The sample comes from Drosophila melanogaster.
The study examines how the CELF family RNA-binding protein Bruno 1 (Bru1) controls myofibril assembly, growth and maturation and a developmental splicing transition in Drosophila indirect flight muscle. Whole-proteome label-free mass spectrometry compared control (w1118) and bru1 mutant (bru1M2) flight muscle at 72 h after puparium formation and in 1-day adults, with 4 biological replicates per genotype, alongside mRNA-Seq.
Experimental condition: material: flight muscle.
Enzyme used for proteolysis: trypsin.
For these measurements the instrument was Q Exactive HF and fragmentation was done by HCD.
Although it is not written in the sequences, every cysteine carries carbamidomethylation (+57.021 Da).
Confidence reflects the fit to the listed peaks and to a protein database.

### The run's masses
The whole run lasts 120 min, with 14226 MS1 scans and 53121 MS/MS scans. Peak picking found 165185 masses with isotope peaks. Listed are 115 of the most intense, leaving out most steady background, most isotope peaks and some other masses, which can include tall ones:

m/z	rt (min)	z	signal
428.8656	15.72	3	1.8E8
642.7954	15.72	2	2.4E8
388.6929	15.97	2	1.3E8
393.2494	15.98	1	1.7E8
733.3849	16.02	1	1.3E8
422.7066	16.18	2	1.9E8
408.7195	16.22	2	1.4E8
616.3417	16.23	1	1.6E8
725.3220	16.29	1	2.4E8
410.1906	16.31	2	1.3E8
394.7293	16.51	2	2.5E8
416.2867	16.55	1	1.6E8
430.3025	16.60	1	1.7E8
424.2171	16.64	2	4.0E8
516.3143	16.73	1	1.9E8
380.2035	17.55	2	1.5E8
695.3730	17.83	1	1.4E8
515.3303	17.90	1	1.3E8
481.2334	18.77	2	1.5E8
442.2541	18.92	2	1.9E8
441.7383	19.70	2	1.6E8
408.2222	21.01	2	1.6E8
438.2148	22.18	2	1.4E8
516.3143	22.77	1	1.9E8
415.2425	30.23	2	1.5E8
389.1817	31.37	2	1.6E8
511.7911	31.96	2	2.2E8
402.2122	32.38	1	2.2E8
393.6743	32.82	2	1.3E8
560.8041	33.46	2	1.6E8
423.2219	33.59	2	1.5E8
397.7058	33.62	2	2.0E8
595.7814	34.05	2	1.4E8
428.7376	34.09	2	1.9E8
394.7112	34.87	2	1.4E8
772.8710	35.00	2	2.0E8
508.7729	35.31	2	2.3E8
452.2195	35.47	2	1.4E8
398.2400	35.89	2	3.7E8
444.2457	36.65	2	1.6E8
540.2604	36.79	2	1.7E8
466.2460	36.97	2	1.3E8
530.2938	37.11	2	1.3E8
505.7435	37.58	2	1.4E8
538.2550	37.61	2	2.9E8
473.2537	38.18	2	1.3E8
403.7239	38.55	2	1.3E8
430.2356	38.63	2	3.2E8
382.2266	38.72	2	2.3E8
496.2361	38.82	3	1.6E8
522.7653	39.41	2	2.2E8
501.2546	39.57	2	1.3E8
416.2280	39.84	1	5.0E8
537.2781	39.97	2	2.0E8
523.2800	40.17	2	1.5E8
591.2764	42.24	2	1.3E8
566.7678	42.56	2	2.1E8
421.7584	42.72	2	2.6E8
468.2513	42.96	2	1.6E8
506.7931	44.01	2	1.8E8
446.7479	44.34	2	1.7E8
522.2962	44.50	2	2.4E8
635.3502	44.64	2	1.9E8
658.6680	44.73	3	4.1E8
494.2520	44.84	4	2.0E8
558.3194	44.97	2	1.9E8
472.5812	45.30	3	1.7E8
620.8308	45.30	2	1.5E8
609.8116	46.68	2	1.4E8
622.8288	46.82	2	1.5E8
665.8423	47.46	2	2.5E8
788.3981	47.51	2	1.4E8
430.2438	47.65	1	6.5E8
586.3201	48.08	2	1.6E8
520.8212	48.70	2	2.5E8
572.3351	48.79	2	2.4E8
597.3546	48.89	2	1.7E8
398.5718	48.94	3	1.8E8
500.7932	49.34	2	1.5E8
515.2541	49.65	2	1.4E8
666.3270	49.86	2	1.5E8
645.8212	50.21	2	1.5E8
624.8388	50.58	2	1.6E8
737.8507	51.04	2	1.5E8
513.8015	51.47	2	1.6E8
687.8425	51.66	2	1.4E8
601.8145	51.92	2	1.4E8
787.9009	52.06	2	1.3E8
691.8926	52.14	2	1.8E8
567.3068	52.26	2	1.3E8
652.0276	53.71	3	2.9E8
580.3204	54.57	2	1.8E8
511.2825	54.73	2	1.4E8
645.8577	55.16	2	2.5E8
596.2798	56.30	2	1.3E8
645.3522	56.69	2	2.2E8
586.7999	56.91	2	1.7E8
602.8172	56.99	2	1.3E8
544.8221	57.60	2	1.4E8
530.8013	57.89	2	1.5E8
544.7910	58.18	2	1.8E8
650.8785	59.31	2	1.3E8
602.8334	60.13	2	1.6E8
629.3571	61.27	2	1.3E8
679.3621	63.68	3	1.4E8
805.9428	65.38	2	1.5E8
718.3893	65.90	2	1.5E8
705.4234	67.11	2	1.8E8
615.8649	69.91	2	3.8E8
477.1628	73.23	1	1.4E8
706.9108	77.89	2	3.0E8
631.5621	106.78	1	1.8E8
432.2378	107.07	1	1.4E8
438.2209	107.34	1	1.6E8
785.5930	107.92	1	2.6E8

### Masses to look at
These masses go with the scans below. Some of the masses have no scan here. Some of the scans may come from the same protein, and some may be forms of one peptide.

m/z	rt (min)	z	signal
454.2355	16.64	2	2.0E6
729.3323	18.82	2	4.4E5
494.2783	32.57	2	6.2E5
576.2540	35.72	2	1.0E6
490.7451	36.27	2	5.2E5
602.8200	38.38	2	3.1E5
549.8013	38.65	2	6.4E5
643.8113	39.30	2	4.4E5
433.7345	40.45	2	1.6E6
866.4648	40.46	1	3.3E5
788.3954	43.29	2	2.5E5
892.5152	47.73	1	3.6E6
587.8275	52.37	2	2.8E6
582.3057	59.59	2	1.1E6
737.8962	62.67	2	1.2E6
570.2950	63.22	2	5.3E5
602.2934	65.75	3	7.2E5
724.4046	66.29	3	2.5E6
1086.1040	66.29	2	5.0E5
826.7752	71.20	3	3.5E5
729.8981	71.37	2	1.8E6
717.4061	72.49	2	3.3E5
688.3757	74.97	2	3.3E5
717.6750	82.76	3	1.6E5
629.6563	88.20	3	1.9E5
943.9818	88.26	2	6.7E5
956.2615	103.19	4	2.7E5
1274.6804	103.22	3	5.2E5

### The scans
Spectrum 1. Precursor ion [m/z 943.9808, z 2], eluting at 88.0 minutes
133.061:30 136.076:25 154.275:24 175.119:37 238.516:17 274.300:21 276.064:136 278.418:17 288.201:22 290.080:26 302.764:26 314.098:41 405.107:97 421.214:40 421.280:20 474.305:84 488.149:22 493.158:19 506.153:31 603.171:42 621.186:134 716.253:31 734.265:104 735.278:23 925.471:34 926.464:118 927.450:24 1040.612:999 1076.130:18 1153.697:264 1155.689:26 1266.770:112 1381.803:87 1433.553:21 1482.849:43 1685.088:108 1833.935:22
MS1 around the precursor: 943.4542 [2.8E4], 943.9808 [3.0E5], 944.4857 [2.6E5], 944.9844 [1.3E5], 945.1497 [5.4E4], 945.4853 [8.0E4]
Best hit: DCETDIIPNILESIVR (prob. 99%)
From: Mitochondrial import inner membrane translocase subunit TIM44 (CG11779, Q8IHE3)
Fragment annotation: y1 = 175.119, y4 = 474.305, y9 = 1040.612, y10 = 1153.697, y11 = 1266.770, y12 = 1381.803, y13 = 1482.849, b2 = 276.064, b3 = 405.107, b4 = 506.153, b5 = 621.186, b6 = 734.265, b4-H2O = 488.149, b5-H2O = 603.171, b6-H2O = 716.253, internal-CE = 290.080

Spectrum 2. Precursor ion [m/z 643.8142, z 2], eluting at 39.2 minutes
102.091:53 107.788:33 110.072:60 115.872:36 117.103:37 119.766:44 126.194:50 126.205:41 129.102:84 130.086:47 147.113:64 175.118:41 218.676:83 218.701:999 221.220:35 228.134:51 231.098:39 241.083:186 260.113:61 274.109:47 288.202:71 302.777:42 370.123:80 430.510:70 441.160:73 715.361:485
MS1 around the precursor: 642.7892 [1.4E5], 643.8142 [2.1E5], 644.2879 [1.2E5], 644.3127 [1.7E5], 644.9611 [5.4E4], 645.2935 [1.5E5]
Best hit: no confident match

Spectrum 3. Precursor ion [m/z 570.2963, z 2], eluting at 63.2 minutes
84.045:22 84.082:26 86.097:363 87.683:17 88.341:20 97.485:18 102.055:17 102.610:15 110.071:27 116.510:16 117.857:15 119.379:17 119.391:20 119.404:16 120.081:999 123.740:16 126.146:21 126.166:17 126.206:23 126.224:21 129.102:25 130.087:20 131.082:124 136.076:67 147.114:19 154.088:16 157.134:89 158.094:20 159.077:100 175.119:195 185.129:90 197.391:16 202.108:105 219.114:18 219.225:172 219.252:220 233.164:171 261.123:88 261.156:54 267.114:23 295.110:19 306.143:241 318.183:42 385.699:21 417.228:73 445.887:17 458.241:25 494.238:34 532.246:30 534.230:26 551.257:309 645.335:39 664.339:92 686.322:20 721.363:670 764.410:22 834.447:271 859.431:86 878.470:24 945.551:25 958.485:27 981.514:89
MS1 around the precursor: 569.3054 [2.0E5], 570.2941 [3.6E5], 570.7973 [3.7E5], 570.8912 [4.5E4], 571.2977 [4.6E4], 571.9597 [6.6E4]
Best hit: SAFLGLGFGDR (prob. 99%)
From: NECAP-like protein CG9132 (CG9132, Q9VXB0)
Fragment annotation: y1 = 175.119, y4 = 494.238, y5 = 551.257, y6 = 664.339, y7 = 721.363, y8 = 834.447, y9 = 981.514, b2 = 159.077, b3 = 306.143, y1-NH3 = 158.094, y5-NH3 = 534.230, b5-H2O = 458.241, a2 = 131.082, internal-AF = 219.114, internal-FLG = 318.183, immonium L/I = 86.097, immonium F = 120.081

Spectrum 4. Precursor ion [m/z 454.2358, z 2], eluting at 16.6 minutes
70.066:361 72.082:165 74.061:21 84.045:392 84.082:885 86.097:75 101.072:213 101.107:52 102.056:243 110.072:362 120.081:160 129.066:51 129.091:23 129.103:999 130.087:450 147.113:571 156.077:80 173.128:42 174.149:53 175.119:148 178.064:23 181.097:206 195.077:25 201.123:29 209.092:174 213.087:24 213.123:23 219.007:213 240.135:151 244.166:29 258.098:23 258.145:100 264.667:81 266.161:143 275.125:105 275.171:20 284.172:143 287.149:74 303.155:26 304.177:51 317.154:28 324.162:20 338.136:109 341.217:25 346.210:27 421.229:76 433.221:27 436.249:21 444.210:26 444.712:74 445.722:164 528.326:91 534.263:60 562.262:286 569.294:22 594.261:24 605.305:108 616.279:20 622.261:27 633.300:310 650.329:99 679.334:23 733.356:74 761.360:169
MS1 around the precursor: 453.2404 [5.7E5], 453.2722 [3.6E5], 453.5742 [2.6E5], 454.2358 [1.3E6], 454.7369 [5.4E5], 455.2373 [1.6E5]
Best hit: FREEAQK (prob. 98%)
From: Mitochondrial import inner membrane translocase subunit TIM44 (CG11779, Q8IHE3)
Fragment annotation: y1 = 147.113, y2 = 275.171, y3 = 346.210, b2 = 304.177, b3 = 433.221, b4 = 562.262, b5 = 633.300, b5^2+ = 317.154, b6 = 761.360, y1-H2O = 129.103, y1-NH3 = 130.087, y2-NH3 = 258.145, b2-NH3 = 287.149, b5-NH3 = 616.279, a5 = 605.305, precursor-NH3^2+ = 445.722, immonium E-H2O = 84.045, immonium K-NH3 = 84.082, immonium Q = 101.072, immonium K = 101.107, immonium E = 102.056, immonium F = 120.081

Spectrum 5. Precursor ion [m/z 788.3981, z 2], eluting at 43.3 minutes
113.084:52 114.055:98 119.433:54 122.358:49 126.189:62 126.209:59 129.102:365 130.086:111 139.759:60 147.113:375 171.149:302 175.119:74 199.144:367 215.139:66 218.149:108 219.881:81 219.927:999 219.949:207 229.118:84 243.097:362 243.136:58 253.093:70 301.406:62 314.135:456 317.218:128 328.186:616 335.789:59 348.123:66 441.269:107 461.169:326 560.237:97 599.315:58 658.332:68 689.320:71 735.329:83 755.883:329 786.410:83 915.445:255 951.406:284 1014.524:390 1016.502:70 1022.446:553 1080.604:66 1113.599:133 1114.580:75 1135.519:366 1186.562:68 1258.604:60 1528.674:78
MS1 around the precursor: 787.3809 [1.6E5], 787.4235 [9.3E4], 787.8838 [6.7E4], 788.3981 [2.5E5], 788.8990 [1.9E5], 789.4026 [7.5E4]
Best hit: VVEILATDDDDRSK (prob. 99%)
From: Neural-cadherin (CadN, O15943)
Fragment annotation: y1 = 147.113, y6 = 735.329, y8 = 951.406, y9 = 1022.446, y10 = 1135.519, y12^2+ = 689.320, b2 = 199.144, b3 = 328.186, b4 = 441.269, b11 = 1186.562, y1-H2O = 129.102, y1-NH3 = 130.086, a2 = 171.149

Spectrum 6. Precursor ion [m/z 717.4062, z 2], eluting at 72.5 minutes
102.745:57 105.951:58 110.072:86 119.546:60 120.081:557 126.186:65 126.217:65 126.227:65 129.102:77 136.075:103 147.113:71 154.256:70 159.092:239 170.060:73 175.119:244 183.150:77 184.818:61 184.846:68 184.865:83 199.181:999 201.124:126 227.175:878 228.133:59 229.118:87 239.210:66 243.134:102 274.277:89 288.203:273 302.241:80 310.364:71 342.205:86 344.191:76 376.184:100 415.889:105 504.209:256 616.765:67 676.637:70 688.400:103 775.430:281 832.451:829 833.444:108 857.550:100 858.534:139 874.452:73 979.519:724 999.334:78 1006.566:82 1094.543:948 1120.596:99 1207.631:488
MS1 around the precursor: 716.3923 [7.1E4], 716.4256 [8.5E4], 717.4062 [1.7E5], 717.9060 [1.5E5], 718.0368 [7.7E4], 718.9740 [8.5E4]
Best hit: LLIDFGSGTLELR (prob. 99%)
From: Neural-cadherin (CadN, O15943) (or a close relative)
Fragment annotation: y1 = 175.119, y2 = 288.203, y6 = 688.400, y7 = 775.430, y8 = 832.451, y9 = 979.519, y10 = 1094.543, y11 = 1207.631, b2 = 227.175, a2 = 199.181, internal-ID-CO = 201.124, internal-ID = 229.118, internal-LE = 243.134, internal-LID = 342.205, internal-IDF = 376.184, immonium F = 120.081

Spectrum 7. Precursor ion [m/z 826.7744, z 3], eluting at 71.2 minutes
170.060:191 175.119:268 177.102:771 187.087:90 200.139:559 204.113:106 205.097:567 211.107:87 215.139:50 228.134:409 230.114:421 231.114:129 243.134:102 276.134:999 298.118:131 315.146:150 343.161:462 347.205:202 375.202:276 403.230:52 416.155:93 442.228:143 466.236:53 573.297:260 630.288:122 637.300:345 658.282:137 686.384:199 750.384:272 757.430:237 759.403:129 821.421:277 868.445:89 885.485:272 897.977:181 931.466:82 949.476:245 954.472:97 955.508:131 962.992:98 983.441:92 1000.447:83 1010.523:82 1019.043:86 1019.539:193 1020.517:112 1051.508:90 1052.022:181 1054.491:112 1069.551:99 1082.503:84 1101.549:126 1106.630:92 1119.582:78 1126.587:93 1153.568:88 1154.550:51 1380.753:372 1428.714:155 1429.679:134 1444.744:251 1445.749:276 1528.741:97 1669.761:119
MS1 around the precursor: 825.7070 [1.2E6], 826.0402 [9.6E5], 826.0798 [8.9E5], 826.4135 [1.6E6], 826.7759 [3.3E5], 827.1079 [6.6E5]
Best hit: no peptide assigned

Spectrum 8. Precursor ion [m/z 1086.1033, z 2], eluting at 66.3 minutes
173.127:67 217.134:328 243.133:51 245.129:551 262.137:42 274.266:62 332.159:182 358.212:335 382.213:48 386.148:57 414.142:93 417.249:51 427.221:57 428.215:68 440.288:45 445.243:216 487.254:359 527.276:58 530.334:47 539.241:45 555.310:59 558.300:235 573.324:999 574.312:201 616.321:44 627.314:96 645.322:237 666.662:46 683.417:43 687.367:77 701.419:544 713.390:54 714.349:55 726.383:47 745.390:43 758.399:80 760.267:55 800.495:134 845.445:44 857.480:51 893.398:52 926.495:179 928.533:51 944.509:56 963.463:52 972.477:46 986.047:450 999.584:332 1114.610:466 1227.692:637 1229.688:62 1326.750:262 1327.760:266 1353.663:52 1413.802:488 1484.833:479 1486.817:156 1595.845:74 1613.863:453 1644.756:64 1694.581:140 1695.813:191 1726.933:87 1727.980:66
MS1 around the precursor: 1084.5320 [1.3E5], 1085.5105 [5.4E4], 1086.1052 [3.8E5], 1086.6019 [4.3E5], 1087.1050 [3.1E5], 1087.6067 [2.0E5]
Best hit: ISPFLEASVIDAQVKPTLDK (prob. 99%)
From: Serine/threonine-protein phosphatase PP2A 65 kDa regulatory subunit (Pp2A-29B, P36179)
Fragment annotation: y2 = 262.137, y5 = 573.324, y6 = 701.419, y7 = 800.495, y8 = 928.533, y9 = 999.584, y10 = 1114.610, y11 = 1227.692, y12 = 1326.750, y13 = 1413.802, y14 = 1484.833, y15 = 1613.863, y16 = 1726.933, y18^2+ = 986.047, b4 = 445.243, b6 = 687.367, b7 = 758.399, b8 = 845.445, b9 = 944.509, y5-H2O = 555.310, y6-H2O = 683.417, y15-H2O = 1595.845, b9-H2O = 926.495, a2 = 173.127, a4 = 417.249, internal-PF-CO = 217.134, internal-LE = 243.133, internal-PF = 245.129, internal-SPF = 332.159, internal-PFL = 358.212, internal-PTLD = 427.221, internal-IDAQ = 428.215, internal-KPTL = 440.288, internal-PFLE = 487.254, internal-PFLEAS = 645.322, y12 M+1 = 1327.760

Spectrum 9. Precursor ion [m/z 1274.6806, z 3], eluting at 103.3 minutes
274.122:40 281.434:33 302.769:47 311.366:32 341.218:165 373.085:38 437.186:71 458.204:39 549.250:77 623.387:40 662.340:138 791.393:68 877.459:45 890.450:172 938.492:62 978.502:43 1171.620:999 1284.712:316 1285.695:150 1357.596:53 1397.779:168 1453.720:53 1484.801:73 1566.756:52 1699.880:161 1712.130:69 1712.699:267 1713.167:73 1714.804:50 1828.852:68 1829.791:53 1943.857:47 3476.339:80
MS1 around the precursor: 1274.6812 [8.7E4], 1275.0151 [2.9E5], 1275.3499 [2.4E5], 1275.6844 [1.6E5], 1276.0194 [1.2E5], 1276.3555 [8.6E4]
Best hit: LNIISNLDCVNDVIGIQQLSQSLLPAIVELAEDSK (prob. 90%)
From: Serine/threonine-protein phosphatase PP2A 65 kDa regulatory subunit (Pp2A-29B, P36179)
Fragment annotation: y5 = 549.250, y6 = 662.340, y7 = 791.393, y8 = 890.450, y11 = 1171.620, y12 = 1284.712, y13 = 1397.779, y14 = 1484.801, y16 = 1699.880, b3 = 341.218, b13-NH3 = 1453.720, b14-NH3 = 1566.756

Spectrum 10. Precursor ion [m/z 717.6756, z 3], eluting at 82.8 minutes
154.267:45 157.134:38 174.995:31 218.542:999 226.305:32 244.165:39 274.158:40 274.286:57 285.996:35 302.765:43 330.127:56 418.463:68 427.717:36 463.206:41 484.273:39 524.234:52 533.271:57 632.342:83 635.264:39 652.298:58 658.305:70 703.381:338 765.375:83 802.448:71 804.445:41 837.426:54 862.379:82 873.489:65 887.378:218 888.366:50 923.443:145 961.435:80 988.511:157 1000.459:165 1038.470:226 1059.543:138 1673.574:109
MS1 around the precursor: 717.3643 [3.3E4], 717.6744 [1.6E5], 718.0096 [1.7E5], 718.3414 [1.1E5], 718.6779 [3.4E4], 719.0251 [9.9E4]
Best hit: unknown

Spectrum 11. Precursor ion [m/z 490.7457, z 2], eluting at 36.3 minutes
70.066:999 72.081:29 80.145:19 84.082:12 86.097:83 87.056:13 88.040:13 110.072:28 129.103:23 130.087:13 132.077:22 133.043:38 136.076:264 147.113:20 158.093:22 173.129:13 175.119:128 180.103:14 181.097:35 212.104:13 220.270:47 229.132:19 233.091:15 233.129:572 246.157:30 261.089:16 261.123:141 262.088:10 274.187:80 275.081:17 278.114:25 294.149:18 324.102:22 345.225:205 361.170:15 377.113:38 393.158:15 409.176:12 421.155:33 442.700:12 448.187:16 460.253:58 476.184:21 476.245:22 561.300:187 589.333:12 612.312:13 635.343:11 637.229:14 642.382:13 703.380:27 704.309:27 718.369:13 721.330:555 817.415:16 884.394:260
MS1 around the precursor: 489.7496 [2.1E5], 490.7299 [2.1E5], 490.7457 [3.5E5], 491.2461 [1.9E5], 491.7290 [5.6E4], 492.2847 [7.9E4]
Best hit: YNNLSDVR (prob. 99%)
From: GH10306p (Dmel\CG5577, Q8SXC0)
Fragment annotation: y1 = 175.119, y2 = 274.187, y4 = 476.245, y5 = 589.333, y6 = 703.380, y7 = 817.415, b2 = 278.114, y1-NH3 = 158.093, b2-NH3 = 261.089, immonium V = 72.081, immonium L/I = 86.097, immonium N = 87.056, immonium D = 88.040, immonium Y = 136.076

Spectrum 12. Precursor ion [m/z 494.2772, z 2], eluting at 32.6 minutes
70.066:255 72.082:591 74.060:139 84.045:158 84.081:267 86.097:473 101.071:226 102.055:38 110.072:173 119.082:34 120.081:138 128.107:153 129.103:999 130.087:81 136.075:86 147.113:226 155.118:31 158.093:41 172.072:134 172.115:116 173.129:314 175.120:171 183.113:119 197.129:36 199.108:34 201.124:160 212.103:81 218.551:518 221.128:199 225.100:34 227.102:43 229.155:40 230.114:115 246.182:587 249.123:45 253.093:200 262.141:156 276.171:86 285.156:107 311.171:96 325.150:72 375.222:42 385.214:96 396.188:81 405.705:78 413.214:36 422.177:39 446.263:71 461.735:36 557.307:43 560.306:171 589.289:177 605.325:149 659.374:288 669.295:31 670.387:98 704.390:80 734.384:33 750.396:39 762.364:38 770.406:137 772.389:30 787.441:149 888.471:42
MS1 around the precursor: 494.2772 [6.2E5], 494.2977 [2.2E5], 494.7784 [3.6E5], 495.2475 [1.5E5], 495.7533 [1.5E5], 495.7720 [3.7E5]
Best hit: VTQVNAIDK (prob. 99%)
From: Neural-cadherin (CadN, O15943)
Fragment annotation: y1 = 147.113, y2 = 262.141, y3 = 375.222, y4 = 446.263, y5 = 560.306, y6 = 659.374, y7 = 787.441, y8 = 888.471, b2 = 201.124, y1-H2O = 129.103, y1-NH3 = 130.087, y7-NH3 = 770.406, y7-H2O^2+ = 385.214, b2-H2O = 183.113, b3-H2O = 311.171, a2 = 173.129, internal-VNA = 285.156, internal-QVNA = 413.214, immonium V = 72.082, immonium T = 74.060, immonium Q-NH3 = 84.045, immonium K-NH3 = 84.081, immonium L/I = 86.097, immonium Q = 101.071

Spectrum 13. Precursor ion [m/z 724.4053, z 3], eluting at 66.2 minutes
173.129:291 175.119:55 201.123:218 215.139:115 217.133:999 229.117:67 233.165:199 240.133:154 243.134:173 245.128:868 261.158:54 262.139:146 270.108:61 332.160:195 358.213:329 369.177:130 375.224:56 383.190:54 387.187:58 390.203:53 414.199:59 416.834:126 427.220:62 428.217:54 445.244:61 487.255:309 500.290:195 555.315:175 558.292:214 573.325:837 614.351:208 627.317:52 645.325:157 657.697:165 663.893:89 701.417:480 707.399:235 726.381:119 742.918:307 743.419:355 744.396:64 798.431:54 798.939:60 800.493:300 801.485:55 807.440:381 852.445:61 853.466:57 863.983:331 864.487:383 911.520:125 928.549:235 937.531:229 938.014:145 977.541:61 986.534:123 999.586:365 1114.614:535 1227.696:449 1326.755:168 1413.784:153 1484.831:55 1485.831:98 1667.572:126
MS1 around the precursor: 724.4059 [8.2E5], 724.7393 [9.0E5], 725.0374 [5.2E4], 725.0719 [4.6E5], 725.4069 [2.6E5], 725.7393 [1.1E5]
Same neutral mass as scan 8, at another charge and at about the same time. Shared peaks include scan 8's y7, y8, y9, y10, y11, y12, y13 and y14.
Best hit: ISPFLEASVIDAQVKPTLDK (prob. 99%)
From: Serine/threonine-protein phosphatase PP2A 65 kDa regulatory subunit (Pp2A-29B, P36179)
Fragment annotation: y2 = 262.139, y3 = 375.224, y5 = 573.325, y6 = 701.417, y7 = 800.493, y8 = 928.549, y9 = 999.586, y9^2+ = 500.290, y10 = 1114.614, y11 = 1227.696, y11^2+ = 614.351, y12 = 1326.755, y12^2+ = 663.893, y13 = 1413.784, y13^2+ = 707.399, y14 = 1484.831, y14^2+ = 742.918, y15^2+ = 807.440, y16^2+ = 863.983, y17^2+ = 937.531, y18^3+ = 657.697, b2 = 201.123, b4 = 445.244, y5-H2O = 555.315, y8-NH3 = 911.520, y15-H2O^2+ = 798.431, y15-NH3^2+ = 798.939, y18-NH3^2+ = 977.541, a2 = 173.129, internal-TL = 215.139, internal-PF-CO = 217.133, internal-ID = 229.117, internal-FL-CO = 233.165, internal-LE = 243.134, internal-PF = 245.128, internal-FL = 261.158, internal-SPF = 332.160, internal-PFL = 358.213, internal-EASV = 387.187, internal-FLE = 390.203, internal-DAQV = 414.199, internal-PTLD = 427.220, internal-IDAQ = 428.217, internal-PFLE = 487.255, internal-PFLEA = 558.292, internal-PFLEAS = 645.325, y14^2+ M+1 = 743.419, y16^2+ M+1 = 864.487, y14 M+1 = 1485.831

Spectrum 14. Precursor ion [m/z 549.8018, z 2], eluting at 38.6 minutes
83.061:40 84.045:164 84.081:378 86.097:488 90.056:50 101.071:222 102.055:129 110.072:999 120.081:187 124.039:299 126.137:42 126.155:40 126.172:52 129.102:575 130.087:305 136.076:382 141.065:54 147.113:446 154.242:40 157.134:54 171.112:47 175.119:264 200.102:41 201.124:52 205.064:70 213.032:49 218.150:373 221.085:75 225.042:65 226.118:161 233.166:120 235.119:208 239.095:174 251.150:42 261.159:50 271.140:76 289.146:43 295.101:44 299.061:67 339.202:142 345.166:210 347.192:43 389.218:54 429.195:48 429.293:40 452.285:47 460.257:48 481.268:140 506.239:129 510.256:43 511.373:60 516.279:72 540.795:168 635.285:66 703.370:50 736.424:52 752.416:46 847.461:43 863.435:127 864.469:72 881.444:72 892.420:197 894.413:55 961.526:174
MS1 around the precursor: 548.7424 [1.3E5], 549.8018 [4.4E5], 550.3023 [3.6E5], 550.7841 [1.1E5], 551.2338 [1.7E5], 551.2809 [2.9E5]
Best hit: HPQLLYEAK (prob. 99%)
From: Casein kinase I isoform alpha (CkIalpha, P54367)
Fragment annotation: y1 = 147.113, y2 = 218.150, y3 = 347.192, y4 = 510.256, y6 = 736.424, y7 = 864.469, y8 = 961.526, y8^2+ = 481.268, b2 = 235.119, b6 = 752.416, b7 = 881.444, y1-H2O = 129.102, y1-NH3 = 130.087, y2-NH3 = 201.124, y7-NH3 = 847.461, b3-H2O = 345.166, b7-H2O = 863.435, precursor-H2O^2+ = 540.795, internal-PQ = 226.118, internal-PQL = 339.202, internal-PQLL = 452.285, immonium E-H2O = 84.045, immonium K-NH3 = 84.081, immonium L/I = 86.097, immonium Q = 101.071, immonium E = 102.055, immonium H = 110.072, immonium Y = 136.076

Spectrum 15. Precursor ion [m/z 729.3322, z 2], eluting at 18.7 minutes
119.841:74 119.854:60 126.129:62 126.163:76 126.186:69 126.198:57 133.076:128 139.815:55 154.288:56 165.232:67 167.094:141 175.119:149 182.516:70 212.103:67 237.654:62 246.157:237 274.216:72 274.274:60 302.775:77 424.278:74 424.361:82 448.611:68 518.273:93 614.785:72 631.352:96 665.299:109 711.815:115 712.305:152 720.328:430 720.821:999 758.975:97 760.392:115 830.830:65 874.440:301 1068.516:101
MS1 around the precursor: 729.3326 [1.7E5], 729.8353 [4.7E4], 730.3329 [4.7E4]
Best hit: not identified

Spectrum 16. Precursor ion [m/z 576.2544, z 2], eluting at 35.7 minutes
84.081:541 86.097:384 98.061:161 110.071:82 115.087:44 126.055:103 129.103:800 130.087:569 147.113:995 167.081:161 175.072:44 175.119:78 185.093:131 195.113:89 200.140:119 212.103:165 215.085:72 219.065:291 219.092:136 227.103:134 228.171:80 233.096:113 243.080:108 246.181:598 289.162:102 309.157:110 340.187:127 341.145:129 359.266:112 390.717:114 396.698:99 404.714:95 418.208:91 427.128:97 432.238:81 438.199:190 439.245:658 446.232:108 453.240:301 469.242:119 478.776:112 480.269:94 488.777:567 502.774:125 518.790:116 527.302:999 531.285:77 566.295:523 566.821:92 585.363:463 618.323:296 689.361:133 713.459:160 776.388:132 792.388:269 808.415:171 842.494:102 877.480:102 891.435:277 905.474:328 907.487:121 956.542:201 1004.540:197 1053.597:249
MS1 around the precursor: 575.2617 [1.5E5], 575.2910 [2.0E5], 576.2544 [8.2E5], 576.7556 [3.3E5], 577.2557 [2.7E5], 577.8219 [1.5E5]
Best hit: EMDSASIENR (prob. 90%)
From: Mitochondrial import inner membrane translocase subunit TIM44 (CG11779, Q8IHE3)
Fragment annotation: y1 = 175.119, y2 = 289.162, y3 = 418.208, y4 = 531.285, y5 = 618.323, y6 = 689.361, y7 = 776.388, b2-H2O = 243.080, a2 = 233.096, immonium L/I = 86.097

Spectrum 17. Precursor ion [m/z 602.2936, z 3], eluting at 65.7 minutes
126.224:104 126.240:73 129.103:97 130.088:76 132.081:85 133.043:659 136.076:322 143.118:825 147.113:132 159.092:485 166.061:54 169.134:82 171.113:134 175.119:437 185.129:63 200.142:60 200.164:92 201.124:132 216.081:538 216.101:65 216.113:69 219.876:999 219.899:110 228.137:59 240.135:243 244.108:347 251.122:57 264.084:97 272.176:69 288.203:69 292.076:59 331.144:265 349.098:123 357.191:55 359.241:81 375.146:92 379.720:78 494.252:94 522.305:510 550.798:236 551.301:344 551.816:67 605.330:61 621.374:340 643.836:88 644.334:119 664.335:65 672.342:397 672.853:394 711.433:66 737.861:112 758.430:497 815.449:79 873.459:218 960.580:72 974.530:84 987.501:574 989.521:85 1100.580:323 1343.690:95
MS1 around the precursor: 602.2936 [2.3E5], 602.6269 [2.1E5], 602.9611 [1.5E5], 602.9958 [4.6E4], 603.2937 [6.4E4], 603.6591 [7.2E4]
Best hit: GLCMGWLNDHVYAIR (prob. 99%)
From: Serine/threonine-protein phosphatase PP2A 65 kDa regulatory subunit (Pp2A-29B, P36179)
Fragment annotation: y1 = 175.119, y2 = 288.203, y3 = 359.241, y4 = 522.305, y5 = 621.374, y6 = 758.430, y6^2+ = 379.720, y7 = 873.459, y8 = 987.501, y8^2+ = 494.252, y9 = 1100.580, y9^2+ = 550.798, y10^2+ = 643.836, y11 = 1343.690, y11^2+ = 672.342, y12^2+ = 737.861, b2 = 171.113, b3 = 331.144, a2 = 143.118, internal-AI = 185.129, internal-GW-CO = 216.113, internal-GW = 244.108, internal-CM-CO = 264.084, internal-CM = 292.076, internal-CMG = 349.098, internal-GWL = 357.191, immonium C(cam) = 133.043, immonium Y = 136.076, immonium W = 159.092, y10^2+ M+1 = 644.334

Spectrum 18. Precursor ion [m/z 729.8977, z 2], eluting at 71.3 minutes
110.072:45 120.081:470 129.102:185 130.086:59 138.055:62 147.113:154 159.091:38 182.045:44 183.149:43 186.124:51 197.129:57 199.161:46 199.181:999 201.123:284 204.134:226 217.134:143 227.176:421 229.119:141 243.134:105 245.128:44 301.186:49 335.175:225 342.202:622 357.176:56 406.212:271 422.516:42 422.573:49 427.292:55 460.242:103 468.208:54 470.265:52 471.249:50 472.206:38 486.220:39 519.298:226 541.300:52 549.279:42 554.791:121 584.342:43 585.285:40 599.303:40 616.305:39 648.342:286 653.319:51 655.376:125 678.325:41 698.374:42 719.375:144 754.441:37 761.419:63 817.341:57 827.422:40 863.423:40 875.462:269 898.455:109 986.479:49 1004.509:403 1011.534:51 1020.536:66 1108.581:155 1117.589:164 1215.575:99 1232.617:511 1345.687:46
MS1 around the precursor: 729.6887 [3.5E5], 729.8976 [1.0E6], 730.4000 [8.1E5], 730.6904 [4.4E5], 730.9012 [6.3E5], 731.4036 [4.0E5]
Best hit: ILDIENIELAMGK (prob. 99%)
From: Mitochondrial import inner membrane translocase subunit TIM44 (CG11779, Q8IHE3)
Fragment annotation: y1 = 147.113, y2 = 204.134, y3 = 335.175, y4 = 406.212, y5 = 519.298, y6 = 648.342, y7 = 761.419, y8 = 875.462, y9 = 1004.509, y10 = 1117.589, y11 = 1232.617, b2 = 227.176, b3 = 342.202, b6 = 698.374, y1-H2O = 129.102, y1-NH3 = 130.086, y2-H2O = 186.124, a2 = 199.181, internal-LD-CO = 201.123, internal-LD = 229.119, internal-IE = 243.134, internal-IEN = 357.176, internal-DIEN = 472.206, internal-ENIE = 486.220

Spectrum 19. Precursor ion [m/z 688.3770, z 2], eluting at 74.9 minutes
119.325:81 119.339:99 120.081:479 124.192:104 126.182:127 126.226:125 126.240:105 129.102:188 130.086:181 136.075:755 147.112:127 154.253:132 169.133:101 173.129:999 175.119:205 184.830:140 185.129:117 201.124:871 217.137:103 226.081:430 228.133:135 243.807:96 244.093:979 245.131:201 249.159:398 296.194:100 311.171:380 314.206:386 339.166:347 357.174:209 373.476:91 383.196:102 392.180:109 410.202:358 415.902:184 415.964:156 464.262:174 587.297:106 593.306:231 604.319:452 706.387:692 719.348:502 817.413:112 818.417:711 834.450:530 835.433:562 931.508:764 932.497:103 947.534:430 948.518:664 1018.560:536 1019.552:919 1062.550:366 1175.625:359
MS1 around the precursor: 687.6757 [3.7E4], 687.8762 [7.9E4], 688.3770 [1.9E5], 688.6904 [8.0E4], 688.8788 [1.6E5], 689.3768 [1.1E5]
Best hit: TVLMLVDQMIGR (prob. 99%)
From: Casein kinase I isoform alpha (CkIalpha, P54367)
Fragment annotation: y1 = 175.119, y5 = 604.319, y6 = 719.348, y7 = 818.417, y8 = 931.508, y9 = 1062.550, y10 = 1175.625, b2 = 201.124, b3 = 314.206, y5-NH3 = 587.297, b3-H2O = 296.194, a2 = 173.129

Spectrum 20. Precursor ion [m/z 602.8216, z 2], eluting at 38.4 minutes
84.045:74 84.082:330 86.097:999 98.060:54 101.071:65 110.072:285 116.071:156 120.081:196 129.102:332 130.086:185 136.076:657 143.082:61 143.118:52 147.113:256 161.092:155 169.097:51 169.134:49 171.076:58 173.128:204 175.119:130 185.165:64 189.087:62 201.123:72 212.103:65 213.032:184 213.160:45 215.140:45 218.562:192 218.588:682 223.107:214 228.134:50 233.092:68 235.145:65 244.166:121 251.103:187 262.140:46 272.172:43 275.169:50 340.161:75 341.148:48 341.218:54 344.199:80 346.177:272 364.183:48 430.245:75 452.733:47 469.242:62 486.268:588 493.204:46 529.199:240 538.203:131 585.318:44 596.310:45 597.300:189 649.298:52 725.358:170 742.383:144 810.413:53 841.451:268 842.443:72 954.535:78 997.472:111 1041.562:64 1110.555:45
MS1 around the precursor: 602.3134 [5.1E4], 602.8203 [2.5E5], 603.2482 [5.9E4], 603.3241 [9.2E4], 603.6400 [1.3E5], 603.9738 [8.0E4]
Best hit: YSIVQQPNQK (prob. 99%)
From: Neural-cadherin (CadN, O15943)
Fragment annotation: y1 = 147.113, y2 = 275.169, y4 = 486.268, y6 = 742.383, y7 = 841.451, y8 = 954.535, y9 = 1041.562, b2 = 251.103, b3 = 364.183, y1-H2O = 129.102, y1-NH3 = 130.086, y4-NH3 = 469.242, y5-NH3 = 597.300, y6-NH3 = 725.358, b2-H2O = 233.092, b3-H2O = 346.177, a2 = 223.107, internal-SI-CO = 173.128, internal-IV-CO = 185.165, internal-SI = 201.123, internal-PN = 212.103, internal-IV = 213.160, internal-VQ = 228.134, internal-QPN = 340.161, internal-IVQ = 341.218, immonium Q-NH3 = 84.045, immonium K-NH3 = 84.082, immonium L/I = 86.097, immonium Q = 101.071, immonium Y = 136.076

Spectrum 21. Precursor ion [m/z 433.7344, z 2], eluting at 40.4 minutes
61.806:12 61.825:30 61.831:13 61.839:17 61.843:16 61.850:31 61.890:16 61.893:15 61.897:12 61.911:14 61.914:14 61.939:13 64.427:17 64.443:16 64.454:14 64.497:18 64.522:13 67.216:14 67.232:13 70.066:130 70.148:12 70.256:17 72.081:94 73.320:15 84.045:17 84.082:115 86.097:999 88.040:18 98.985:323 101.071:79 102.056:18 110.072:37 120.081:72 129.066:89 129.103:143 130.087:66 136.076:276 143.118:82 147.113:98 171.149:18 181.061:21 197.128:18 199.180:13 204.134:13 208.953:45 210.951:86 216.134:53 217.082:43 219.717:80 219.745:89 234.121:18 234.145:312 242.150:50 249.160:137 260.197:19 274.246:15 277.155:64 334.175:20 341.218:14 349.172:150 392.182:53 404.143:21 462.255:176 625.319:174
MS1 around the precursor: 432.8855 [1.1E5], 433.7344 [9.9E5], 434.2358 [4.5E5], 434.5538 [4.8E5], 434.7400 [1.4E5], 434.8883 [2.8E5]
Best hit: AGLYLDSK (prob. 99%)
From: Mitochondrial import inner membrane translocase subunit TIM44 (CG11779, Q8IHE3)
Fragment annotation: y1 = 147.113, y2 = 234.145, y3 = 349.172, y4 = 462.255, y5 = 625.319, b2 = 129.066, b3 = 242.150, y1-H2O = 129.103, y1-NH3 = 130.087, y2-H2O = 216.134, a2 = 101.071, internal-LY-CO = 249.160, internal-LY = 277.155, internal-GLY = 334.175, internal-YLD = 392.182, immonium K-NH3 = 84.082, immonium L/I = 86.097, immonium D = 88.040, immonium Y = 136.076

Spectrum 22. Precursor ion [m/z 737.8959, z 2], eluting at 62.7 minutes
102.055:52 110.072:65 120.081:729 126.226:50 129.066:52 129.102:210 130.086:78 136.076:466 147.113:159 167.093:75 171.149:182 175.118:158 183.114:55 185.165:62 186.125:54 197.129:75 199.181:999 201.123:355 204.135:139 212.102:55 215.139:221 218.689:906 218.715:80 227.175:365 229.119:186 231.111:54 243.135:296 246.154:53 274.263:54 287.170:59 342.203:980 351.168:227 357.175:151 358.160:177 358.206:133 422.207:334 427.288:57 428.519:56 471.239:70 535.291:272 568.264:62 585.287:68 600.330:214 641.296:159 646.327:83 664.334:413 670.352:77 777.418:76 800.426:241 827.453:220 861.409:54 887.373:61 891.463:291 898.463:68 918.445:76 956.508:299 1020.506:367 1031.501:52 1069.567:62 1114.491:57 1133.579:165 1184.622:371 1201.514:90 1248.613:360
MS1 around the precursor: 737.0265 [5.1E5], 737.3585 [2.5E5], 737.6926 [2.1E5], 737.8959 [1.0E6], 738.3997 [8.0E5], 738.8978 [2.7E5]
Compared with scan 18, this peptide measures about 16.00 Da heavier. Recurring here: scan 18's b2, b3, y1 and y2. Moved by the same mass: that scan's y3 to 351.168, y4 to 422.207, y5 to 535.291, y6 to 664.334, y7 to 777.418.
Best hit: ILDIENIELAM[Oxidation]GK (prob. 99%)
From: Mitochondrial import inner membrane translocase subunit TIM44 (CG11779, Q8IHE3)
Fragment annotation: y1 = 147.113, y2 = 204.135, y3 = 351.168, y4 = 422.207, y5 = 535.291, y6 = 664.334, y7 = 777.418, y8 = 891.463, y9 = 1020.506, y10 = 1133.579, y11 = 1248.613, b2 = 227.175, b3 = 342.203, y1-H2O = 129.102, y1-NH3 = 130.086, y2-H2O = 186.125, y3-CH4SO = 287.170, y4-CH4SO = 358.206, y6-H2O = 646.327, y9-CH4SO = 956.508, y11-CH4SO = 1184.622, a2 = 199.181, internal-LD-CO = 201.123, internal-IE-CO = 215.139, internal-LD = 229.119, internal-IE = 243.135, internal-IEN = 357.175, internal-DIE = 358.160, immonium E = 102.055

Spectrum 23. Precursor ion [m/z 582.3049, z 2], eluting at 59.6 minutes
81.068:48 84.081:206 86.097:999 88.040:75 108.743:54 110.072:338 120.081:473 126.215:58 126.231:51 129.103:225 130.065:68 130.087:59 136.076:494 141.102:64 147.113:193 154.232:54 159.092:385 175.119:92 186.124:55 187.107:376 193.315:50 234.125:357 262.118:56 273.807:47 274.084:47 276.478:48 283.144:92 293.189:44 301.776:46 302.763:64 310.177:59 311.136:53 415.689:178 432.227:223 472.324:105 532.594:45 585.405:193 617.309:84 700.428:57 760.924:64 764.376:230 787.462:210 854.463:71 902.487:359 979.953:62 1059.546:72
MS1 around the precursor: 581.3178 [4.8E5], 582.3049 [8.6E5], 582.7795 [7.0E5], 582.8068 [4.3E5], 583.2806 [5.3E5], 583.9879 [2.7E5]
Best hit: NFDSDIALIR (prob. 99%)
From: MIP24941p (SP22, Q9I7V4)
Fragment annotation: y1 = 175.119, y4 = 472.324, y5 = 585.405, y6 = 700.428, y7 = 787.462, y8 = 902.487, b2 = 262.118, a2 = 234.125, immonium L/I = 86.097, immonium D = 88.040, immonium F = 120.081

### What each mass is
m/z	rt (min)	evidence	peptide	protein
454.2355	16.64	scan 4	FREEAQK	Mitochondrial import inner membrane translocase subunit TIM44 (Q8IHE3)
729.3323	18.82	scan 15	unassigned	-
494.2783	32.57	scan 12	VTQVNAIDK	CadN
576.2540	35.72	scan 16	EMDSASIENR	Mitochondrial import inner membrane translocase subunit TIM44 (Q8IHE3)
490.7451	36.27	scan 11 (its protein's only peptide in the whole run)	YNNLSDVR	GH10306p (Q8SXC0) (rests on one peptide)
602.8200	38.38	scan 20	YSIVQQPNQK	CadN
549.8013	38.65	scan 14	HPQLLYEAK	CkIalpha
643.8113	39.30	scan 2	unassigned	-
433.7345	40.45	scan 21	AGLYLDSK	Mitochondrial import inner membrane translocase subunit TIM44 (Q8IHE3)
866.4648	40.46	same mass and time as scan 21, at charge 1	AGLYLDSK	Mitochondrial import inner membrane translocase subunit TIM44 (Q8IHE3)
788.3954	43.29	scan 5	VVEILATDDDDRSK	CadN
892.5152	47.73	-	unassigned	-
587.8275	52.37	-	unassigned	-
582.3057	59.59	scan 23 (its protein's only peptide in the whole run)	NFDSDIALIR	SP22 (rests on one peptide)
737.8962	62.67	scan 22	ILDIENIELAM[Oxidation]GK	Mitochondrial import inner membrane translocase subunit TIM44 (Q8IHE3)
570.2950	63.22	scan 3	SAFLGLGFGDR	CG9132
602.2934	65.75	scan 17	GLCMGWLNDHVYAIR	Pp2A-29B
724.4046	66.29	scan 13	ISPFLEASVIDAQVKPTLDK	Pp2A-29B
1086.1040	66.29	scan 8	ISPFLEASVIDAQVKPTLDK	Pp2A-29B
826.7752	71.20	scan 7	unassigned	-
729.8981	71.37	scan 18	ILDIENIELAMGK	Mitochondrial import inner membrane translocase subunit TIM44 (Q8IHE3)
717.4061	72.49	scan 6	LLIDFGSGTLELR	CadN (or a close relative)
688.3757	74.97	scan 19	TVLMLVDQMIGR	CkIalpha
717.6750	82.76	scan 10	unassigned	-
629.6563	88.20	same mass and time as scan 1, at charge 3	DCETDIIPNILESIVR	Mitochondrial import inner membrane translocase subunit TIM44 (Q8IHE3)
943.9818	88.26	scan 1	DCETDIIPNILESIVR	Mitochondrial import inner membrane translocase subunit TIM44 (Q8IHE3)
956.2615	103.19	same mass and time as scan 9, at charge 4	LNIISNLDCVNDVIGIQQLSQSLLPAIVELAEDSK	Pp2A-29B
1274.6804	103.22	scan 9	LNIISNLDCVNDVIGIQQLSQSLLPAIVELAEDSK	Pp2A-29B

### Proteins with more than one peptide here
- Scans 1, 4, 16, 18, 21 and 22: 5 peptides of Mitochondrial import inner membrane translocase subunit TIM44 (CG11779, Q8IHE3). These scans cover residues 97-103, 199-208, 325-340 and 368-388 of its 459 residues.
- Scans 5, 6, 12 and 20: 4 peptides of Neural-cadherin (CadN, O15943). These scans cover residues 1006-1015, 1317-1325, 1983-1996 and 2447-2459 of its 3097 residues. 1 of the peptides could also come from a close relative.
- Scans 8, 9, 13 and 17: 3 peptides of Serine/threonine-protein phosphatase PP2A 65 kDa regulatory subunit (Pp2A-29B, P36179). These scans cover residues 384-418, 447-461 and 549-568 of its 591 residues.
- Scans 14 and 19: 2 peptides of Casein kinase I isoform alpha (CkIalpha, P54367). These scans cover residues 57-65 and 115-126 of its 337 residues.